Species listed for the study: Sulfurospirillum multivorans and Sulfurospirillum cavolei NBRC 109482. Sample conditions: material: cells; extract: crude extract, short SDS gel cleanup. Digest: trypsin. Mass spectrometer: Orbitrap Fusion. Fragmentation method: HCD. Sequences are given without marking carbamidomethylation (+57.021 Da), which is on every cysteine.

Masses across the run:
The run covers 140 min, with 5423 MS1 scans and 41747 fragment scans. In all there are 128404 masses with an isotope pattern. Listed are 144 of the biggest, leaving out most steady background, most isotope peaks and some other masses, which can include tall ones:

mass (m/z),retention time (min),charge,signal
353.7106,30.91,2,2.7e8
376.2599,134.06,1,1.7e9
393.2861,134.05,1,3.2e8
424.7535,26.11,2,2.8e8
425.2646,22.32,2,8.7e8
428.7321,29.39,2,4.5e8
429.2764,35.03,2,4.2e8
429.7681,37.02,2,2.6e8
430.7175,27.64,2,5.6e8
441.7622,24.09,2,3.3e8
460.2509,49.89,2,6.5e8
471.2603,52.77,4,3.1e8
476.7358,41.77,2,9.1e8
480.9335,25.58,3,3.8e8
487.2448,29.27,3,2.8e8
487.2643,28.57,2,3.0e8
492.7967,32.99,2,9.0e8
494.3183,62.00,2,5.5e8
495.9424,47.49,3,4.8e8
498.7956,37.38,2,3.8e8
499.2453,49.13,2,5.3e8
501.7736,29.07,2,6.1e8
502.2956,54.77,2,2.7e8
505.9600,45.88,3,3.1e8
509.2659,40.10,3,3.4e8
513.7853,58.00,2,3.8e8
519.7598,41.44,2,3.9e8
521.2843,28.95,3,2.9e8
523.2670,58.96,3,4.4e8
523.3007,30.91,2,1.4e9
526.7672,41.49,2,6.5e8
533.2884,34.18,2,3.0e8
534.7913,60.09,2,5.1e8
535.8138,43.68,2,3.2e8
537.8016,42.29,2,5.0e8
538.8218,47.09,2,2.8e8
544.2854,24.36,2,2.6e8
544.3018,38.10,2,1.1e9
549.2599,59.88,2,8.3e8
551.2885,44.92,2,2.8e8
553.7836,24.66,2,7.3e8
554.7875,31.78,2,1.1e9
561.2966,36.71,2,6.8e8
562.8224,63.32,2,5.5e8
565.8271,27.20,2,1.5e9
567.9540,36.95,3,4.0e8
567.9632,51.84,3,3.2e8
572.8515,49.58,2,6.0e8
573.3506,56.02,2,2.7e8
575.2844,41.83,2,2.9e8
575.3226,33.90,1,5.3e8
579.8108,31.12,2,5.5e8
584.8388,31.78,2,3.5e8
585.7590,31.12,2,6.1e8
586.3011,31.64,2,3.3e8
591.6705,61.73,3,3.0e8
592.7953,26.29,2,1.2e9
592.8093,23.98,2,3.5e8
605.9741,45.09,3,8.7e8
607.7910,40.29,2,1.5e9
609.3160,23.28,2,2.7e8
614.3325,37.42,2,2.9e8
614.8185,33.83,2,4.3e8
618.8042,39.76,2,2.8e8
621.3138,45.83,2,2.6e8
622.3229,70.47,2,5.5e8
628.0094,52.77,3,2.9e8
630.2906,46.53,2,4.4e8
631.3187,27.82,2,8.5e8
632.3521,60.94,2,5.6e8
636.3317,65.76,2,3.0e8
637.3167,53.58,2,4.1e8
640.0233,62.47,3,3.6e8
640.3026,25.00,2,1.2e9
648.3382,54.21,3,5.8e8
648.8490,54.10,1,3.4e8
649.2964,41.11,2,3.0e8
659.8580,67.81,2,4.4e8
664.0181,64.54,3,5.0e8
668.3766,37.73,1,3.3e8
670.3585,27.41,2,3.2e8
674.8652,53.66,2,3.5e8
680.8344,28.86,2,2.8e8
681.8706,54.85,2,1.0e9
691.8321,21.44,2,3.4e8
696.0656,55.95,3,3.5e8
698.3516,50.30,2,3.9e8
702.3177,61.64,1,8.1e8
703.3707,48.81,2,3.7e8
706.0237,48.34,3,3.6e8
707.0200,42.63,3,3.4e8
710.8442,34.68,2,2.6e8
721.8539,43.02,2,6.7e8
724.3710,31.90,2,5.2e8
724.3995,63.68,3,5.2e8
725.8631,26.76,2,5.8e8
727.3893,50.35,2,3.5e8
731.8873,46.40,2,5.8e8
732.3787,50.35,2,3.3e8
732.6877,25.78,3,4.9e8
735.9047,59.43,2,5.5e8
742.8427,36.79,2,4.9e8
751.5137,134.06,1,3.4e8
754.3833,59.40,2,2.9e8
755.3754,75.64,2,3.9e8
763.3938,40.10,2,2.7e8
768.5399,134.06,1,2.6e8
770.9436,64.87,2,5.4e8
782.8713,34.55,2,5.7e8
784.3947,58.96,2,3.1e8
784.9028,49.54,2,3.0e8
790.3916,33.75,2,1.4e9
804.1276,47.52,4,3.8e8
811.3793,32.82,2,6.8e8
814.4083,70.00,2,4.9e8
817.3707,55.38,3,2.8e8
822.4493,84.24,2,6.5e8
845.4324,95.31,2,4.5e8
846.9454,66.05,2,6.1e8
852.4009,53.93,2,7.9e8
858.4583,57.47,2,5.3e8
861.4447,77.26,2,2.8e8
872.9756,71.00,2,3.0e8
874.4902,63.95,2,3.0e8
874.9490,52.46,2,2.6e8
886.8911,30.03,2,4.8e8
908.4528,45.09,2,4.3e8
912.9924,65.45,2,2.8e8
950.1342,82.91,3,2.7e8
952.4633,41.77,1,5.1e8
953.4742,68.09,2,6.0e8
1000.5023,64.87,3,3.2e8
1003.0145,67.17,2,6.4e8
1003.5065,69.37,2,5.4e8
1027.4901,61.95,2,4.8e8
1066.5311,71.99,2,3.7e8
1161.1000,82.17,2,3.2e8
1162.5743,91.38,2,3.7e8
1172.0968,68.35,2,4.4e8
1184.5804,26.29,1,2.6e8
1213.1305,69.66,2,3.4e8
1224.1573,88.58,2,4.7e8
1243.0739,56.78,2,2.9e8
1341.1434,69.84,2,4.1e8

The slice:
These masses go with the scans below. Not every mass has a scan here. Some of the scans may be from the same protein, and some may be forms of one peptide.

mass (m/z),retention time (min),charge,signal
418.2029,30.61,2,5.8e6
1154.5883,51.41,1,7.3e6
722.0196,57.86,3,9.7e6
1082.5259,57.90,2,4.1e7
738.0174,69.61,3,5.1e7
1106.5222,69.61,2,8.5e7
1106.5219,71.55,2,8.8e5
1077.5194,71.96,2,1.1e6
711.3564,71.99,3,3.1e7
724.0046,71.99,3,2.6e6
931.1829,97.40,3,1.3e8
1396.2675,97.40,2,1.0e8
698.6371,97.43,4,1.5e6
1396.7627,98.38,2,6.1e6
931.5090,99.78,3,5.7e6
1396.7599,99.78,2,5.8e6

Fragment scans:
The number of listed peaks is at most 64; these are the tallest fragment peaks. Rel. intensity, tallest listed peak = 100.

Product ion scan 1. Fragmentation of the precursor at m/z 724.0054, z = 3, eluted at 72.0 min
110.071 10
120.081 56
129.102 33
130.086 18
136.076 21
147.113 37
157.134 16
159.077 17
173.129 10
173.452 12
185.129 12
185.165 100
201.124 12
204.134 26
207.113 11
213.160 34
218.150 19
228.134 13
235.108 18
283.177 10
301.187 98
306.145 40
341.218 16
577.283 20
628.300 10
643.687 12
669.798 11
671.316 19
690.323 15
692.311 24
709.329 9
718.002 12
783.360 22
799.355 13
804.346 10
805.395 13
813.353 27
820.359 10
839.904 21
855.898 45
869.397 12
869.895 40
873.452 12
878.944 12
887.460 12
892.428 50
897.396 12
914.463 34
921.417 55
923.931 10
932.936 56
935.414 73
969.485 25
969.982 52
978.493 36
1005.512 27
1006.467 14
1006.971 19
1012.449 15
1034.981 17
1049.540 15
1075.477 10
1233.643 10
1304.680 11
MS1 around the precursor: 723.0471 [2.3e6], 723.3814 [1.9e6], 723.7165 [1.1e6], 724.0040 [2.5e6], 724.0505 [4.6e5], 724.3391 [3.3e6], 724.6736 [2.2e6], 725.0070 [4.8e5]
Assignment: unidentified

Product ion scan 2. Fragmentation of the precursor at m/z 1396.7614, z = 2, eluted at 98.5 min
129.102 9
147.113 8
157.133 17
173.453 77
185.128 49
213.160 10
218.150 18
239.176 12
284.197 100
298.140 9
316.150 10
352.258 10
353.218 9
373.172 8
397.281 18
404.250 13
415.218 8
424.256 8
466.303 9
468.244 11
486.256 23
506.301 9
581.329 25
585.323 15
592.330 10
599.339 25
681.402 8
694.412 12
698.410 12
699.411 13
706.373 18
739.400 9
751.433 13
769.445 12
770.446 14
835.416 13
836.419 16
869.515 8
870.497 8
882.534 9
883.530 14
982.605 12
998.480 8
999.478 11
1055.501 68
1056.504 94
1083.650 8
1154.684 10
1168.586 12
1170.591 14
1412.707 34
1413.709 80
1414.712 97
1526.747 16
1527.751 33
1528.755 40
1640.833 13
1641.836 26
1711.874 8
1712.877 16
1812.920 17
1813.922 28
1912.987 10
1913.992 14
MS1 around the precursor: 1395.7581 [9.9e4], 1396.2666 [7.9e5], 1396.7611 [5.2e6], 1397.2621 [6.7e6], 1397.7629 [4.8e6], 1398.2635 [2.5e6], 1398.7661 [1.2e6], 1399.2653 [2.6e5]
Assignment: ALVLN[Deamidated]SIGLVTALNPFIGYENSTSVAK
Confidence in the match: strong
Close rivals: none close
Fragment matches:
m/z 284.197: b3
m/z 1055.501: y10
m/z 185.128: b2
m/z 1412.707: y13
m/z 599.339: b6
m/z 581.329: b6-H2O
m/z 706.373: y7
m/z 218.150: y2
m/z 397.281: b4
m/z 157.133: a2
m/z 1526.747: y14
m/z 751.433: b8-H2O
m/z 404.250: y4
m/z 835.416: y8
m/z 769.445: b8
m/z 1168.586: y11
m/z 694.412: b7-H2O
m/z 316.150: internal LN[Deamidated]S
m/z 592.330: y6
m/z 882.534: b9
m/z 298.140: internal LN[Deamidated]S-H2O
m/z 129.102: y1-H2O
m/z 998.480: y9
m/z 373.172: internal N[Deamidated]SIG
m/z 147.113: y1
m/z 415.218: internal VLN[Deamidated]S

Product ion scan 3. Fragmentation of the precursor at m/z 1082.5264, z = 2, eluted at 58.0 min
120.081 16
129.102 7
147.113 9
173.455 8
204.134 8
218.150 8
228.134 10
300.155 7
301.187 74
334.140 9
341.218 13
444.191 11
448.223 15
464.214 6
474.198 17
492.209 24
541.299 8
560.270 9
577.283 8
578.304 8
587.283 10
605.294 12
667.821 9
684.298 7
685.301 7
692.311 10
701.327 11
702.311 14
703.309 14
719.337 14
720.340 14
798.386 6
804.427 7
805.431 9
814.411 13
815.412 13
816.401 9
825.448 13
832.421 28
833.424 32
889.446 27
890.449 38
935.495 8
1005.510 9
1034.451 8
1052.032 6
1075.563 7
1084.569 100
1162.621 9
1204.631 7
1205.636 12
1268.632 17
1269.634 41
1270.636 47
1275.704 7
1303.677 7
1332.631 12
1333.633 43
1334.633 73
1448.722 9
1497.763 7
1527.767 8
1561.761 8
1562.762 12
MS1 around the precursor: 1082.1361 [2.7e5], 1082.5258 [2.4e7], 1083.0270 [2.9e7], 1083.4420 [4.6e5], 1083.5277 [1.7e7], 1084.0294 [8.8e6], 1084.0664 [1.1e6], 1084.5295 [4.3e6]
Assignment: TGFGEINLPAM[Oxidation]QPGSSIM[Oxidation]PGK
Confidence in the match: strong
Close rivals: none close
Fragment matches:
m/z 301.187: y3
m/z 832.421: b8
m/z 889.446: y9
m/z 492.209: b5
m/z 1268.632: y13-CH4SO
m/z 474.198: b5-H2O
m/z 120.081: imm. F
m/z 448.223: y4
m/z 702.311: b7-NH3
m/z 719.337: b7
m/z 825.448: y9-CH4SO
m/z 341.218: internal INL
m/z 815.412: b8-H2O isotope
m/z 814.411: b8-H2O
m/z 605.294: b6
m/z 1332.631: y13
m/z 701.327: b7-H2O
m/z 444.191: internal PAM[Oxidation]Q
m/z 587.283: b6-H2O
m/z 147.113: y1
m/z 334.140: internal FGE
m/z 204.134: y2
m/z 300.155: internal GEI
m/z 804.427: a8
m/z 129.102: y1-H2O
m/z 464.214: a5

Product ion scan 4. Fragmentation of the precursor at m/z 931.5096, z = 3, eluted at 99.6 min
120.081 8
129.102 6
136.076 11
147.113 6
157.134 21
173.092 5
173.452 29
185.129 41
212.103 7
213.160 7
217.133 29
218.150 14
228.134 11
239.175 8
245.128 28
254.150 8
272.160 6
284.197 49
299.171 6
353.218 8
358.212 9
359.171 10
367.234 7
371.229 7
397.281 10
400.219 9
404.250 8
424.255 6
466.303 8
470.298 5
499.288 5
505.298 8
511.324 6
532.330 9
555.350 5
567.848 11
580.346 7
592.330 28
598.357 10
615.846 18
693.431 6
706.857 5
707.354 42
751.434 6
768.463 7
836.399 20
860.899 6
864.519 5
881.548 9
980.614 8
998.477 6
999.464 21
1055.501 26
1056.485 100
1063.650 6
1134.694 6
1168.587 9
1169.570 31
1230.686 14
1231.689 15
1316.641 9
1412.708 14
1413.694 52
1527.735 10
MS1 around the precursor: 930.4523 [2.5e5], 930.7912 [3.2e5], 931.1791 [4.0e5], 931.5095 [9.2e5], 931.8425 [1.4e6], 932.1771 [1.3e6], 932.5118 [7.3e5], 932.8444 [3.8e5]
The same neutral mass as scan 2, in a different charge state. A modification may sit on another residue here, which would move the fragments between the two sites. Recurring here: that scan's b2, b3, b4, y1, y2, y4 and y6.
Assignment: ALVLNSIGLVTALNPFIGYEN[Deamidated]STSVAK
Confidence in the match: very strong
Close rivals: none close
Fragment matches:
m/z 1056.485: y10
m/z 1413.694: y13
m/z 284.197: b3
m/z 707.354: y7
m/z 185.129: b2
m/z 1169.570: y11
m/z 217.133: internal PF-CO
m/z 592.330: y6
m/z 245.128: internal PF
m/z 157.134: a2
m/z 999.464: y9
m/z 836.399: y8
m/z 218.150: y2
m/z 228.134: internal LN
m/z 136.076: imm. Y
m/z 397.281: b4
m/z 1527.735: y14
m/z 598.357: b6
m/z 359.171: internal NPF
m/z 881.548: b9
m/z 400.219: internal TALN
m/z 1316.641: y12
m/z 358.212: internal PFI
m/z 120.081: imm. F
m/z 980.614: b10
m/z 505.298: y5
m/z 404.250: y4
m/z 254.150: internal VTA-H2O
m/z 580.346: b6-H2O
m/z 371.229: internal SIGL
m/z 212.103: internal NP
m/z 768.463: b8
m/z 213.160: internal LV
m/z 1134.694: b12-H2O
m/z 751.434: b8-NH3
m/z 129.102: y1-H2O
m/z 299.171: internal ALN
m/z 511.324: b5
m/z 272.160: internal VTA
m/z 147.113: y1
m/z 1063.650: b11-H2O
m/z 693.431: b7-H2O
m/z 173.092: internal TA
m/z 864.519: b9-NH3

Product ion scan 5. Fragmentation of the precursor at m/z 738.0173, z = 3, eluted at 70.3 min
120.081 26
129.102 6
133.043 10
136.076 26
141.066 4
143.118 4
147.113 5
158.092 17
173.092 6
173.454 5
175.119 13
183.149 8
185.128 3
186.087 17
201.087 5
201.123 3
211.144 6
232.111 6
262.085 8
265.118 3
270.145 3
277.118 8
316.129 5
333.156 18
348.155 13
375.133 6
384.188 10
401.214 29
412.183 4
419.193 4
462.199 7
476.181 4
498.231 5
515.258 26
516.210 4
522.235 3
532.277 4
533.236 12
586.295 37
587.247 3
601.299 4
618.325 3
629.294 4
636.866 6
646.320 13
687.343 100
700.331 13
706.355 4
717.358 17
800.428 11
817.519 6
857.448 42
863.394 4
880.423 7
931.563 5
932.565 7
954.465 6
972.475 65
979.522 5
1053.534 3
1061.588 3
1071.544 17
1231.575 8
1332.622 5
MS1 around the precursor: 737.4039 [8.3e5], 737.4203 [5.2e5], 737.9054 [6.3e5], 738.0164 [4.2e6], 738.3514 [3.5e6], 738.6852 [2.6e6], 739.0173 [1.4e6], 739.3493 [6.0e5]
Assignment: NAFEALAYTCVDGITANPER
Confidence in the match: very strong
Close rivals: none close
Fragment matches:
m/z 687.343: y6
m/z 972.475: y9
m/z 857.448: y8
m/z 586.295: y5
m/z 401.214: y3
m/z 515.258: y4
m/z 120.081: imm. F
m/z 136.076: imm. Y
m/z 333.156: b3
m/z 158.092: a2
m/z 1071.544: y10
m/z 186.087: b2
m/z 717.358: b7
m/z 175.119: y1
m/z 700.331: b7-NH3
m/z 646.320: b6
m/z 348.155: internal AFE
m/z 533.236: b5
m/z 800.428: y7
m/z 133.043: imm. C(cam)
m/z 384.188: y3-NH3
m/z 262.085: internal TC
m/z 1231.575: y11
m/z 277.118: internal FE
m/z 462.199: b4
m/z 880.423: b8
m/z 375.133: internal CVD
m/z 954.465: y9-H2O
m/z 173.092: internal TA
m/z 316.129: b3-NH3
m/z 201.087: internal EA
m/z 498.231: y4-NH3
m/z 1332.622: y12
m/z 629.294: b6-NH3
m/z 516.210: b5-NH3
m/z 476.181: internal TCVD
m/z 412.183: internal ANPE
m/z 863.394: b8-NH3
m/z 419.193: internal AFEA
m/z 1053.534: y10-H2O
m/z 265.118: internal YT
m/z 618.325: a6
m/z 185.128: internal AL

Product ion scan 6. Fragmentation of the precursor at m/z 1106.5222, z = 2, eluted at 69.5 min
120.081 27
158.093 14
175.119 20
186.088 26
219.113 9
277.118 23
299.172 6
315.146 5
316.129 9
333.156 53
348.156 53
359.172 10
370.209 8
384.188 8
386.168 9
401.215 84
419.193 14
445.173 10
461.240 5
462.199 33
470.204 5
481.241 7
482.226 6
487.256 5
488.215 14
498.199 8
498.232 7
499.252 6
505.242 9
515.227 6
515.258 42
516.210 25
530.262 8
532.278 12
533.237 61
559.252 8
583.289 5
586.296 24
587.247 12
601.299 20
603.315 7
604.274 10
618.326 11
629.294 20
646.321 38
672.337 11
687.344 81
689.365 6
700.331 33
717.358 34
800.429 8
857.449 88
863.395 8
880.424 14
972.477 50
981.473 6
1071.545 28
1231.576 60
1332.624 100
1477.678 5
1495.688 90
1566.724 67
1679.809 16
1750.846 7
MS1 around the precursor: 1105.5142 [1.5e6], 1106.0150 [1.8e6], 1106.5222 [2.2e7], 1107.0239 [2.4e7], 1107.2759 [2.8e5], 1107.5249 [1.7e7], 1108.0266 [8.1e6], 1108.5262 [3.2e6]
Same neutral mass as scan 5, at another charge. The peaks in common include that scan's y5, y6, y7, y8, y9, y10, y11 and y12.
Assignment: NAFEALAYTCVDGITANPER
Confidence in the match: very strong
Close rivals: none close
Fragment matches:
m/z 1332.624: y12
m/z 1495.688: y13
m/z 857.449: y8
m/z 401.215: y3
m/z 687.344: y6
m/z 1566.724: y14
m/z 533.237: b5
m/z 1231.576: y11
m/z 348.156: internal AFE
m/z 333.156: b3
m/z 972.477: y9
m/z 515.258: y4
m/z 646.321: b6
m/z 717.358: b7
m/z 462.199: b4
m/z 700.331: b7-NH3
m/z 1071.545: y10
m/z 120.081: imm. F
m/z 186.088: b2
m/z 516.210: b5-NH3
m/z 586.296: y5
m/z 277.118: internal FE
m/z 629.294: b6-NH3
m/z 175.119: y1
m/z 1679.809: y15
m/z 419.193: internal AFEA
m/z 158.093: a2
m/z 880.424: b8
m/z 618.326: a6
m/z 445.173: b4-NH3
m/z 219.113: internal AF
m/z 316.129: b3-NH3
m/z 505.242: a5
m/z 384.188: y3-NH3
m/z 800.429: y7
m/z 863.395: b8-NH3
m/z 1750.846: y16
m/z 498.232: y4-NH3
m/z 515.227: b5-H2O
m/z 689.365: a7
m/z 981.473: b9
m/z 1477.678: y13-H2O
m/z 315.146: b3-H2O
m/z 461.240: internal FEAL

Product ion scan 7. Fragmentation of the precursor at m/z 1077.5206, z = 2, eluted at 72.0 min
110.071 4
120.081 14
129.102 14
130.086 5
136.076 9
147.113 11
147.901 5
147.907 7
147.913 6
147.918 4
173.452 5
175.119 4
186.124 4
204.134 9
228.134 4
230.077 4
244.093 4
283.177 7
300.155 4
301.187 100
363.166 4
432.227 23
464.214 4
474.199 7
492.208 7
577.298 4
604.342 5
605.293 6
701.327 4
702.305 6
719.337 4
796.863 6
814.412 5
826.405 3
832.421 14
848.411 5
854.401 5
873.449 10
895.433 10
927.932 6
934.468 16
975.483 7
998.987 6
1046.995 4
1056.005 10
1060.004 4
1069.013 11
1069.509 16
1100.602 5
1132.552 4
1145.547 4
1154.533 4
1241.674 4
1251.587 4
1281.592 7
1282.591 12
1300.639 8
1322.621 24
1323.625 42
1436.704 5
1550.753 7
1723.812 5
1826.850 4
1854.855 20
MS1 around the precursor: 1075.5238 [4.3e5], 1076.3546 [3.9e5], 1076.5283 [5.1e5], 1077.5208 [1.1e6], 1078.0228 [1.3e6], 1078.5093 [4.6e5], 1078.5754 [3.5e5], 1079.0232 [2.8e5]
Assignment: unknown

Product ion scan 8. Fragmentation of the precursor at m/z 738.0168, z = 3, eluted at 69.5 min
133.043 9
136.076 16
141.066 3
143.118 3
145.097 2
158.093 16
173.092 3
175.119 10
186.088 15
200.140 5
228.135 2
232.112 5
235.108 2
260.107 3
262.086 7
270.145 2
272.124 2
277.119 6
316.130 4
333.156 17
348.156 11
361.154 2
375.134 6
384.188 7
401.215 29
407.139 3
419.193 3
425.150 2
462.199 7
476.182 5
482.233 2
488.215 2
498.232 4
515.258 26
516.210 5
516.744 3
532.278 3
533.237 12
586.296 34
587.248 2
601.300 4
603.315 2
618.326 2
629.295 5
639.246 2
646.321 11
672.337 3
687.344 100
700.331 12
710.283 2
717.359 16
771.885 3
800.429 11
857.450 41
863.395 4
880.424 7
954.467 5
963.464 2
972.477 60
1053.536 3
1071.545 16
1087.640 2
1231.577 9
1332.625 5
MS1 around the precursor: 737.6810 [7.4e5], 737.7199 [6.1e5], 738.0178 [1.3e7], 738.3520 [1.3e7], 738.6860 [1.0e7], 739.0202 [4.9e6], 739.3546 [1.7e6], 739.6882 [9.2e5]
Same neutral mass as scan 6, in a different charge state and at about the same time. The peaks in common include that scan's y5, y6, y7, y8, y9, y10, y11 and y12.
Assignment: NAFEALAYTCVDGITANPER
Confidence in the match: very strong
Close rivals: none close
Fragment matches:
m/z 687.344: y6
m/z 972.477: y9
m/z 857.450: y8
m/z 586.296: y5
m/z 401.215: y3
m/z 515.258: y4
m/z 333.156: b3
m/z 158.093: a2
m/z 717.359: b7
m/z 1071.545: y10
m/z 136.076: imm. Y
m/z 186.088: b2
m/z 700.331: b7-NH3
m/z 533.237: b5
m/z 646.321: b6
m/z 348.156: internal AFE
m/z 800.429: y7
m/z 175.119: y1
m/z 133.043: imm. C(cam)
m/z 1231.577: y11
m/z 384.188: y3-NH3
m/z 262.086: internal TC
m/z 880.424: b8
m/z 462.199: b4
m/z 277.119: internal FE
m/z 375.134: internal CVD
m/z 1332.625: y12
m/z 954.467: y9-H2O
m/z 629.295: b6-NH3
m/z 232.112: internal CV-CO
m/z 476.182: internal TCVD
m/z 516.210: b5-NH3
m/z 316.130: b3-NH3
m/z 498.232: y4-NH3
m/z 863.395: b8-NH3
m/z 419.193: internal AFEA
m/z 260.107: internal CV
m/z 173.092: internal TA
m/z 1053.536: y10-H2O
m/z 407.139: internal YTC-H2O
m/z 618.326: a6
m/z 963.464: b9-H2O
m/z 235.108: internal AY
m/z 425.150: internal YTC
m/z 145.097: internal TA-CO
m/z 361.154: internal TCV
m/z 272.124: internal VDG

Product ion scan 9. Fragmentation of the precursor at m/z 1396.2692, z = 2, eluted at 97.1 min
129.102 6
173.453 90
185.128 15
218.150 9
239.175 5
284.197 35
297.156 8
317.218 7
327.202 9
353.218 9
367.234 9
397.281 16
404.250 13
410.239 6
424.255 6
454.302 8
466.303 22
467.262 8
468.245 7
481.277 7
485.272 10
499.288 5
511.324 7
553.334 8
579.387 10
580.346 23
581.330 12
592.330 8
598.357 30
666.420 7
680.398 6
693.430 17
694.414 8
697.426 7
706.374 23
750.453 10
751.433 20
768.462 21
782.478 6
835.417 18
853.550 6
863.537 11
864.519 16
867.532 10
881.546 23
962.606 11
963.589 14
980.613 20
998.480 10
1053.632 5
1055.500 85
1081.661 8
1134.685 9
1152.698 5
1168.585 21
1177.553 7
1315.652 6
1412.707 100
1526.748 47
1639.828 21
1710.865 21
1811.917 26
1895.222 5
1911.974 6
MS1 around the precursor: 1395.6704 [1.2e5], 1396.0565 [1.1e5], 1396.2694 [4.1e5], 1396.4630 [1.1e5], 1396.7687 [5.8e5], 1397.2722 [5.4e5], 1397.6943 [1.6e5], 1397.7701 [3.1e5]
Relative to scan 4, this peptide measures about 0.98 Da lighter. Recurring here: that scan's b5, b6, b8, b9, b10, y2, y4 and y6. Shifted by that mass: that scan's y7 to 706.374, y8 to 835.417, y9 to 998.480, y10 to 1055.500, y11 to 1168.585.
Assignment: ALVLNSIGLVTALNPFIGYENSTSVAK
Confidence in the match: very strong
Close rivals: none close
Fragment matches:
m/z 1412.707: y13
m/z 1055.500: y10
m/z 1526.748: y14
m/z 284.197: b3
m/z 598.357: b6
m/z 1811.917: y17
m/z 881.546: b9
m/z 580.346: b6-H2O
m/z 706.374: y7
m/z 768.462: b8
m/z 1639.828: y15
m/z 1168.585: y11
m/z 1710.865: y16
m/z 751.433: b8-NH3
m/z 980.613: b10
m/z 835.417: y8
m/z 693.430: b7-H2O
m/z 397.281: b4
m/z 864.519: b9-NH3
m/z 185.128: b2
m/z 963.589: b10-NH3
m/z 404.250: y4
m/z 581.330: b6-NH3
m/z 962.606: b10-H2O
m/z 863.537: b9-H2O
m/z 750.453: b8-H2O
m/z 998.480: y9
m/z 327.202: internal VLN
m/z 1134.685: b12-H2O
m/z 218.150: y2
m/z 1081.661: b11
m/z 592.330: y6
m/z 694.414: b7-NH3
m/z 511.324: b5
m/z 317.218: y3
m/z 1315.652: y12
m/z 129.102: y1-H2O
m/z 853.550: a9
m/z 1152.698: b12

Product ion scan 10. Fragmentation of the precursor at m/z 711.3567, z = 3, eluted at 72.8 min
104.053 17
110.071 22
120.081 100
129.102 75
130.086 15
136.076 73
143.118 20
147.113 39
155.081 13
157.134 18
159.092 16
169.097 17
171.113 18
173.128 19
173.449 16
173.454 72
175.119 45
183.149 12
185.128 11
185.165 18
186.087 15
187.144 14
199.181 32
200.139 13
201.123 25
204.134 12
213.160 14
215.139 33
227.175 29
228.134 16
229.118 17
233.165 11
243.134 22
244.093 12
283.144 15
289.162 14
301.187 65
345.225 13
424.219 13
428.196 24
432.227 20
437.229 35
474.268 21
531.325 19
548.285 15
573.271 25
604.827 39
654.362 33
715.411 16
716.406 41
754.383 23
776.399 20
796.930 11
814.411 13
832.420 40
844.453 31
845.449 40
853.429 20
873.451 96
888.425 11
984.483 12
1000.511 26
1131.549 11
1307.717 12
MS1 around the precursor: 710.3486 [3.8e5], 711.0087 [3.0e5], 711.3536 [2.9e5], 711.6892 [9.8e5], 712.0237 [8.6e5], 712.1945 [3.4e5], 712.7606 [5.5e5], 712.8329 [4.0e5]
Against scan 3, this peptide measures about 31.99 Da lighter. Shared peaks include scan 3's b8, y1, y2 and y3.
Assignment: TGFGEINLPAMQPGSSIMPGK
Confidence in the match: strong
Close rivals: none close
Fragment matches:
m/z 120.081: imm. F
m/z 873.451: y9
m/z 129.102: y1-H2O
m/z 301.187: y3
m/z 832.420: b8
m/z 147.113: y1
m/z 437.229: y9²⁺
m/z 1000.511: b10
m/z 573.271: internal PGSSIM
m/z 428.196: internal PAMQ
m/z 432.227: y4
m/z 776.399: y8
m/z 104.053: imm. M
m/z 130.086: y1-NH3
m/z 814.411: b8-H2O
m/z 984.483: y10-NH3
m/z 204.134: y2
m/z 1131.549: b11

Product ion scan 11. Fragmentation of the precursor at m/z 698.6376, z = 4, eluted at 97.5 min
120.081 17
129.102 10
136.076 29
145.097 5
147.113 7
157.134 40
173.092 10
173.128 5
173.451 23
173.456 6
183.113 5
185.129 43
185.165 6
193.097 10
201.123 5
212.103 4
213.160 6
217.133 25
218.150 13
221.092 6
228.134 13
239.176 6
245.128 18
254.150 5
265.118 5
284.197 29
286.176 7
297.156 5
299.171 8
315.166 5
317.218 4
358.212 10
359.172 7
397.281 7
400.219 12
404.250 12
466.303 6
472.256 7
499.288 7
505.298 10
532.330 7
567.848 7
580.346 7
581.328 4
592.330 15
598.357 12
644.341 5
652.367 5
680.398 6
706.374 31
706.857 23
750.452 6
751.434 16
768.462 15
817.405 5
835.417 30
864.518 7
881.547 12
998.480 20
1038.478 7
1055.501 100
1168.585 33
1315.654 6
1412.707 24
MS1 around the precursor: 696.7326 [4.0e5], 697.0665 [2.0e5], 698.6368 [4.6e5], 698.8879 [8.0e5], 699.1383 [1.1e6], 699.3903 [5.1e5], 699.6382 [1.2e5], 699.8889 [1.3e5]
The same neutral mass as scan 9, at another charge and at about the same time. Shared peaks include that scan's y6, y7, y8, y9, y10, y11, y12 and y13.
Assignment: ALVLNSIGLVTALNPFIGYENSTSVAK
Confidence in the match: very strong
Close rivals: none close
Fragment matches:
m/z 1055.501: y10
m/z 185.129: b2
m/z 157.134: a2
m/z 1168.585: y11
m/z 706.374: y7
m/z 835.417: y8
m/z 284.197: b3
m/z 136.076: imm. Y
m/z 217.133: internal PF-CO
m/z 1412.707: y13
m/z 706.857: y13²⁺
m/z 998.480: y9
m/z 245.128: internal PF
m/z 120.081: imm. F
m/z 751.434: b8-NH3
m/z 592.330: y6
m/z 768.462: b8
m/z 218.150: y2
m/z 228.134: internal LN
m/z 404.250: y4
m/z 400.219: internal TALN
m/z 598.357: b6
m/z 881.547: b9
m/z 505.298: y5
m/z 129.102: y1-H2O
m/z 173.092: internal TA
m/z 358.212: internal PFI
m/z 193.097: internal GY-CO
m/z 299.171: internal ALN
m/z 359.172: internal NPF
m/z 864.518: b9-NH3
m/z 397.281: b4
m/z 286.176: internal TAL
m/z 1038.478: y10-NH3
m/z 147.113: y1
m/z 580.346: b6-H2O
m/z 472.256: internal LNPF
m/z 221.092: internal GY
m/z 213.160: internal LV
m/z 1315.654: y12
m/z 185.165: internal LV-CO
m/z 750.452: b8-H2O
m/z 201.123: y2-NH3
m/z 315.166: internal LNS
m/z 817.405: y8-H2O
m/z 145.097: internal TA-CO
m/z 297.156: internal LNS-H2O
m/z 581.328: b6-NH3
m/z 317.218: y3
m/z 212.103: internal NP

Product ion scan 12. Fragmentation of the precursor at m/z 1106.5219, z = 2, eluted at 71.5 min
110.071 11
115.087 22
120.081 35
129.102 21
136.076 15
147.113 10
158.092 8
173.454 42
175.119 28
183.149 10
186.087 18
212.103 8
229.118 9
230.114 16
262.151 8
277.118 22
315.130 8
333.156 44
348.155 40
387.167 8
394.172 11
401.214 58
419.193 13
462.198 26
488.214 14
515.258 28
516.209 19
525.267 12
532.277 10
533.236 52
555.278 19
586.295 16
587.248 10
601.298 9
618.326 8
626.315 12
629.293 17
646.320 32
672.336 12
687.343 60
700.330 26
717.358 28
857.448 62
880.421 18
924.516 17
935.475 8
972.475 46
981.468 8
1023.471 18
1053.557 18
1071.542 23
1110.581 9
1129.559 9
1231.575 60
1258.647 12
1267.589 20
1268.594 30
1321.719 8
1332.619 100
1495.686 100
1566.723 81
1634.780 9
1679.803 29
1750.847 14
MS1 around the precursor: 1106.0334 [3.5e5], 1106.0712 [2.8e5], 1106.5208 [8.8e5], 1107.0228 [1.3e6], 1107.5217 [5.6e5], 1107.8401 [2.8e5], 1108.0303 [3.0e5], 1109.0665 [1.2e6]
The same precursor as scan 6, but 2 min later. The peaks in common include scan 6's y9, y10, y11, y12, y13, y14, y15 and y16.
Assignment: NAFEALAYTCVDGITANPER
Confidence in the match: very strong
Close rivals: none close
Fragment matches:
m/z 1495.686: y13
m/z 1332.619: y12
m/z 1566.723: y14
m/z 857.448: y8
m/z 1231.575: y11
m/z 687.343: y6
m/z 401.214: y3
m/z 533.236: b5
m/z 972.475: y9
m/z 333.156: b3
m/z 348.155: internal AFE
m/z 120.081: imm. F
m/z 646.320: b6
m/z 1679.803: y15
m/z 515.258: y4
m/z 175.119: y1
m/z 717.358: b7
m/z 462.198: b4
m/z 700.330: b7-NH3
m/z 1071.542: y10
m/z 277.118: internal FE
m/z 516.209: b5-NH3
m/z 186.087: b2
m/z 880.421: b8
m/z 629.293: b6-NH3
m/z 586.295: y5
m/z 136.076: imm. Y
m/z 1750.847: y16
m/z 419.193: internal AFEA
m/z 618.326: a6
m/z 981.468: b9
m/z 212.103: internal NP
m/z 158.092: a2

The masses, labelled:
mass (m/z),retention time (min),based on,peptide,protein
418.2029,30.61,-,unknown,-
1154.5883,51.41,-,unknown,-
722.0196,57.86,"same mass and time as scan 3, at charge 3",TGFGEINLPAM[Oxidation]QPGSSIM[Oxidation]PGK,aspA2
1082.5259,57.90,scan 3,TGFGEINLPAM[Oxidation]QPGSSIM[Oxidation]PGK,aspA2
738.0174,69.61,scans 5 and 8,NAFEALAYTCVDGITANPER,aspA2
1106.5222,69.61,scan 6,NAFEALAYTCVDGITANPER,aspA2
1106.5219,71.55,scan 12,NAFEALAYTCVDGITANPER,aspA2
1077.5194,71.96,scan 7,unknown,-
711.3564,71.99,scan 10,TGFGEINLPAMQPGSSIMPGK,aspA2
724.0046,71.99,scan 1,unknown,-
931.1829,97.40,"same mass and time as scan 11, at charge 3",ALVLNSIGLVTALNPFIGYENSTSVAK,aspA2
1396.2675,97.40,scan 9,ALVLNSIGLVTALNPFIGYENSTSVAK,aspA2
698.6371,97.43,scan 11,ALVLNSIGLVTALNPFIGYENSTSVAK,aspA2
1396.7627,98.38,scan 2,ALVLN[Deamidated]SIGLVTALNPFIGYENSTSVAK,aspA2
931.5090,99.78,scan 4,ALVLNSIGLVTALNPFIGYEN[Deamidated]STSVAK,aspA2
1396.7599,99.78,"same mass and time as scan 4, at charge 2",ALVLNSIGLVTALNPFIGYEN[Deamidated]STSVAK,aspA2

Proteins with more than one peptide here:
- Scans 2, 3, 4, 5, 6, 8, 9, 10, 11 and 12: 3 peptides of Aspartate ammonia-lyase (aspA2, A0AA86E0R0). These scans cover residues 304-324, 378-397 and 400-426 of its 468 residues.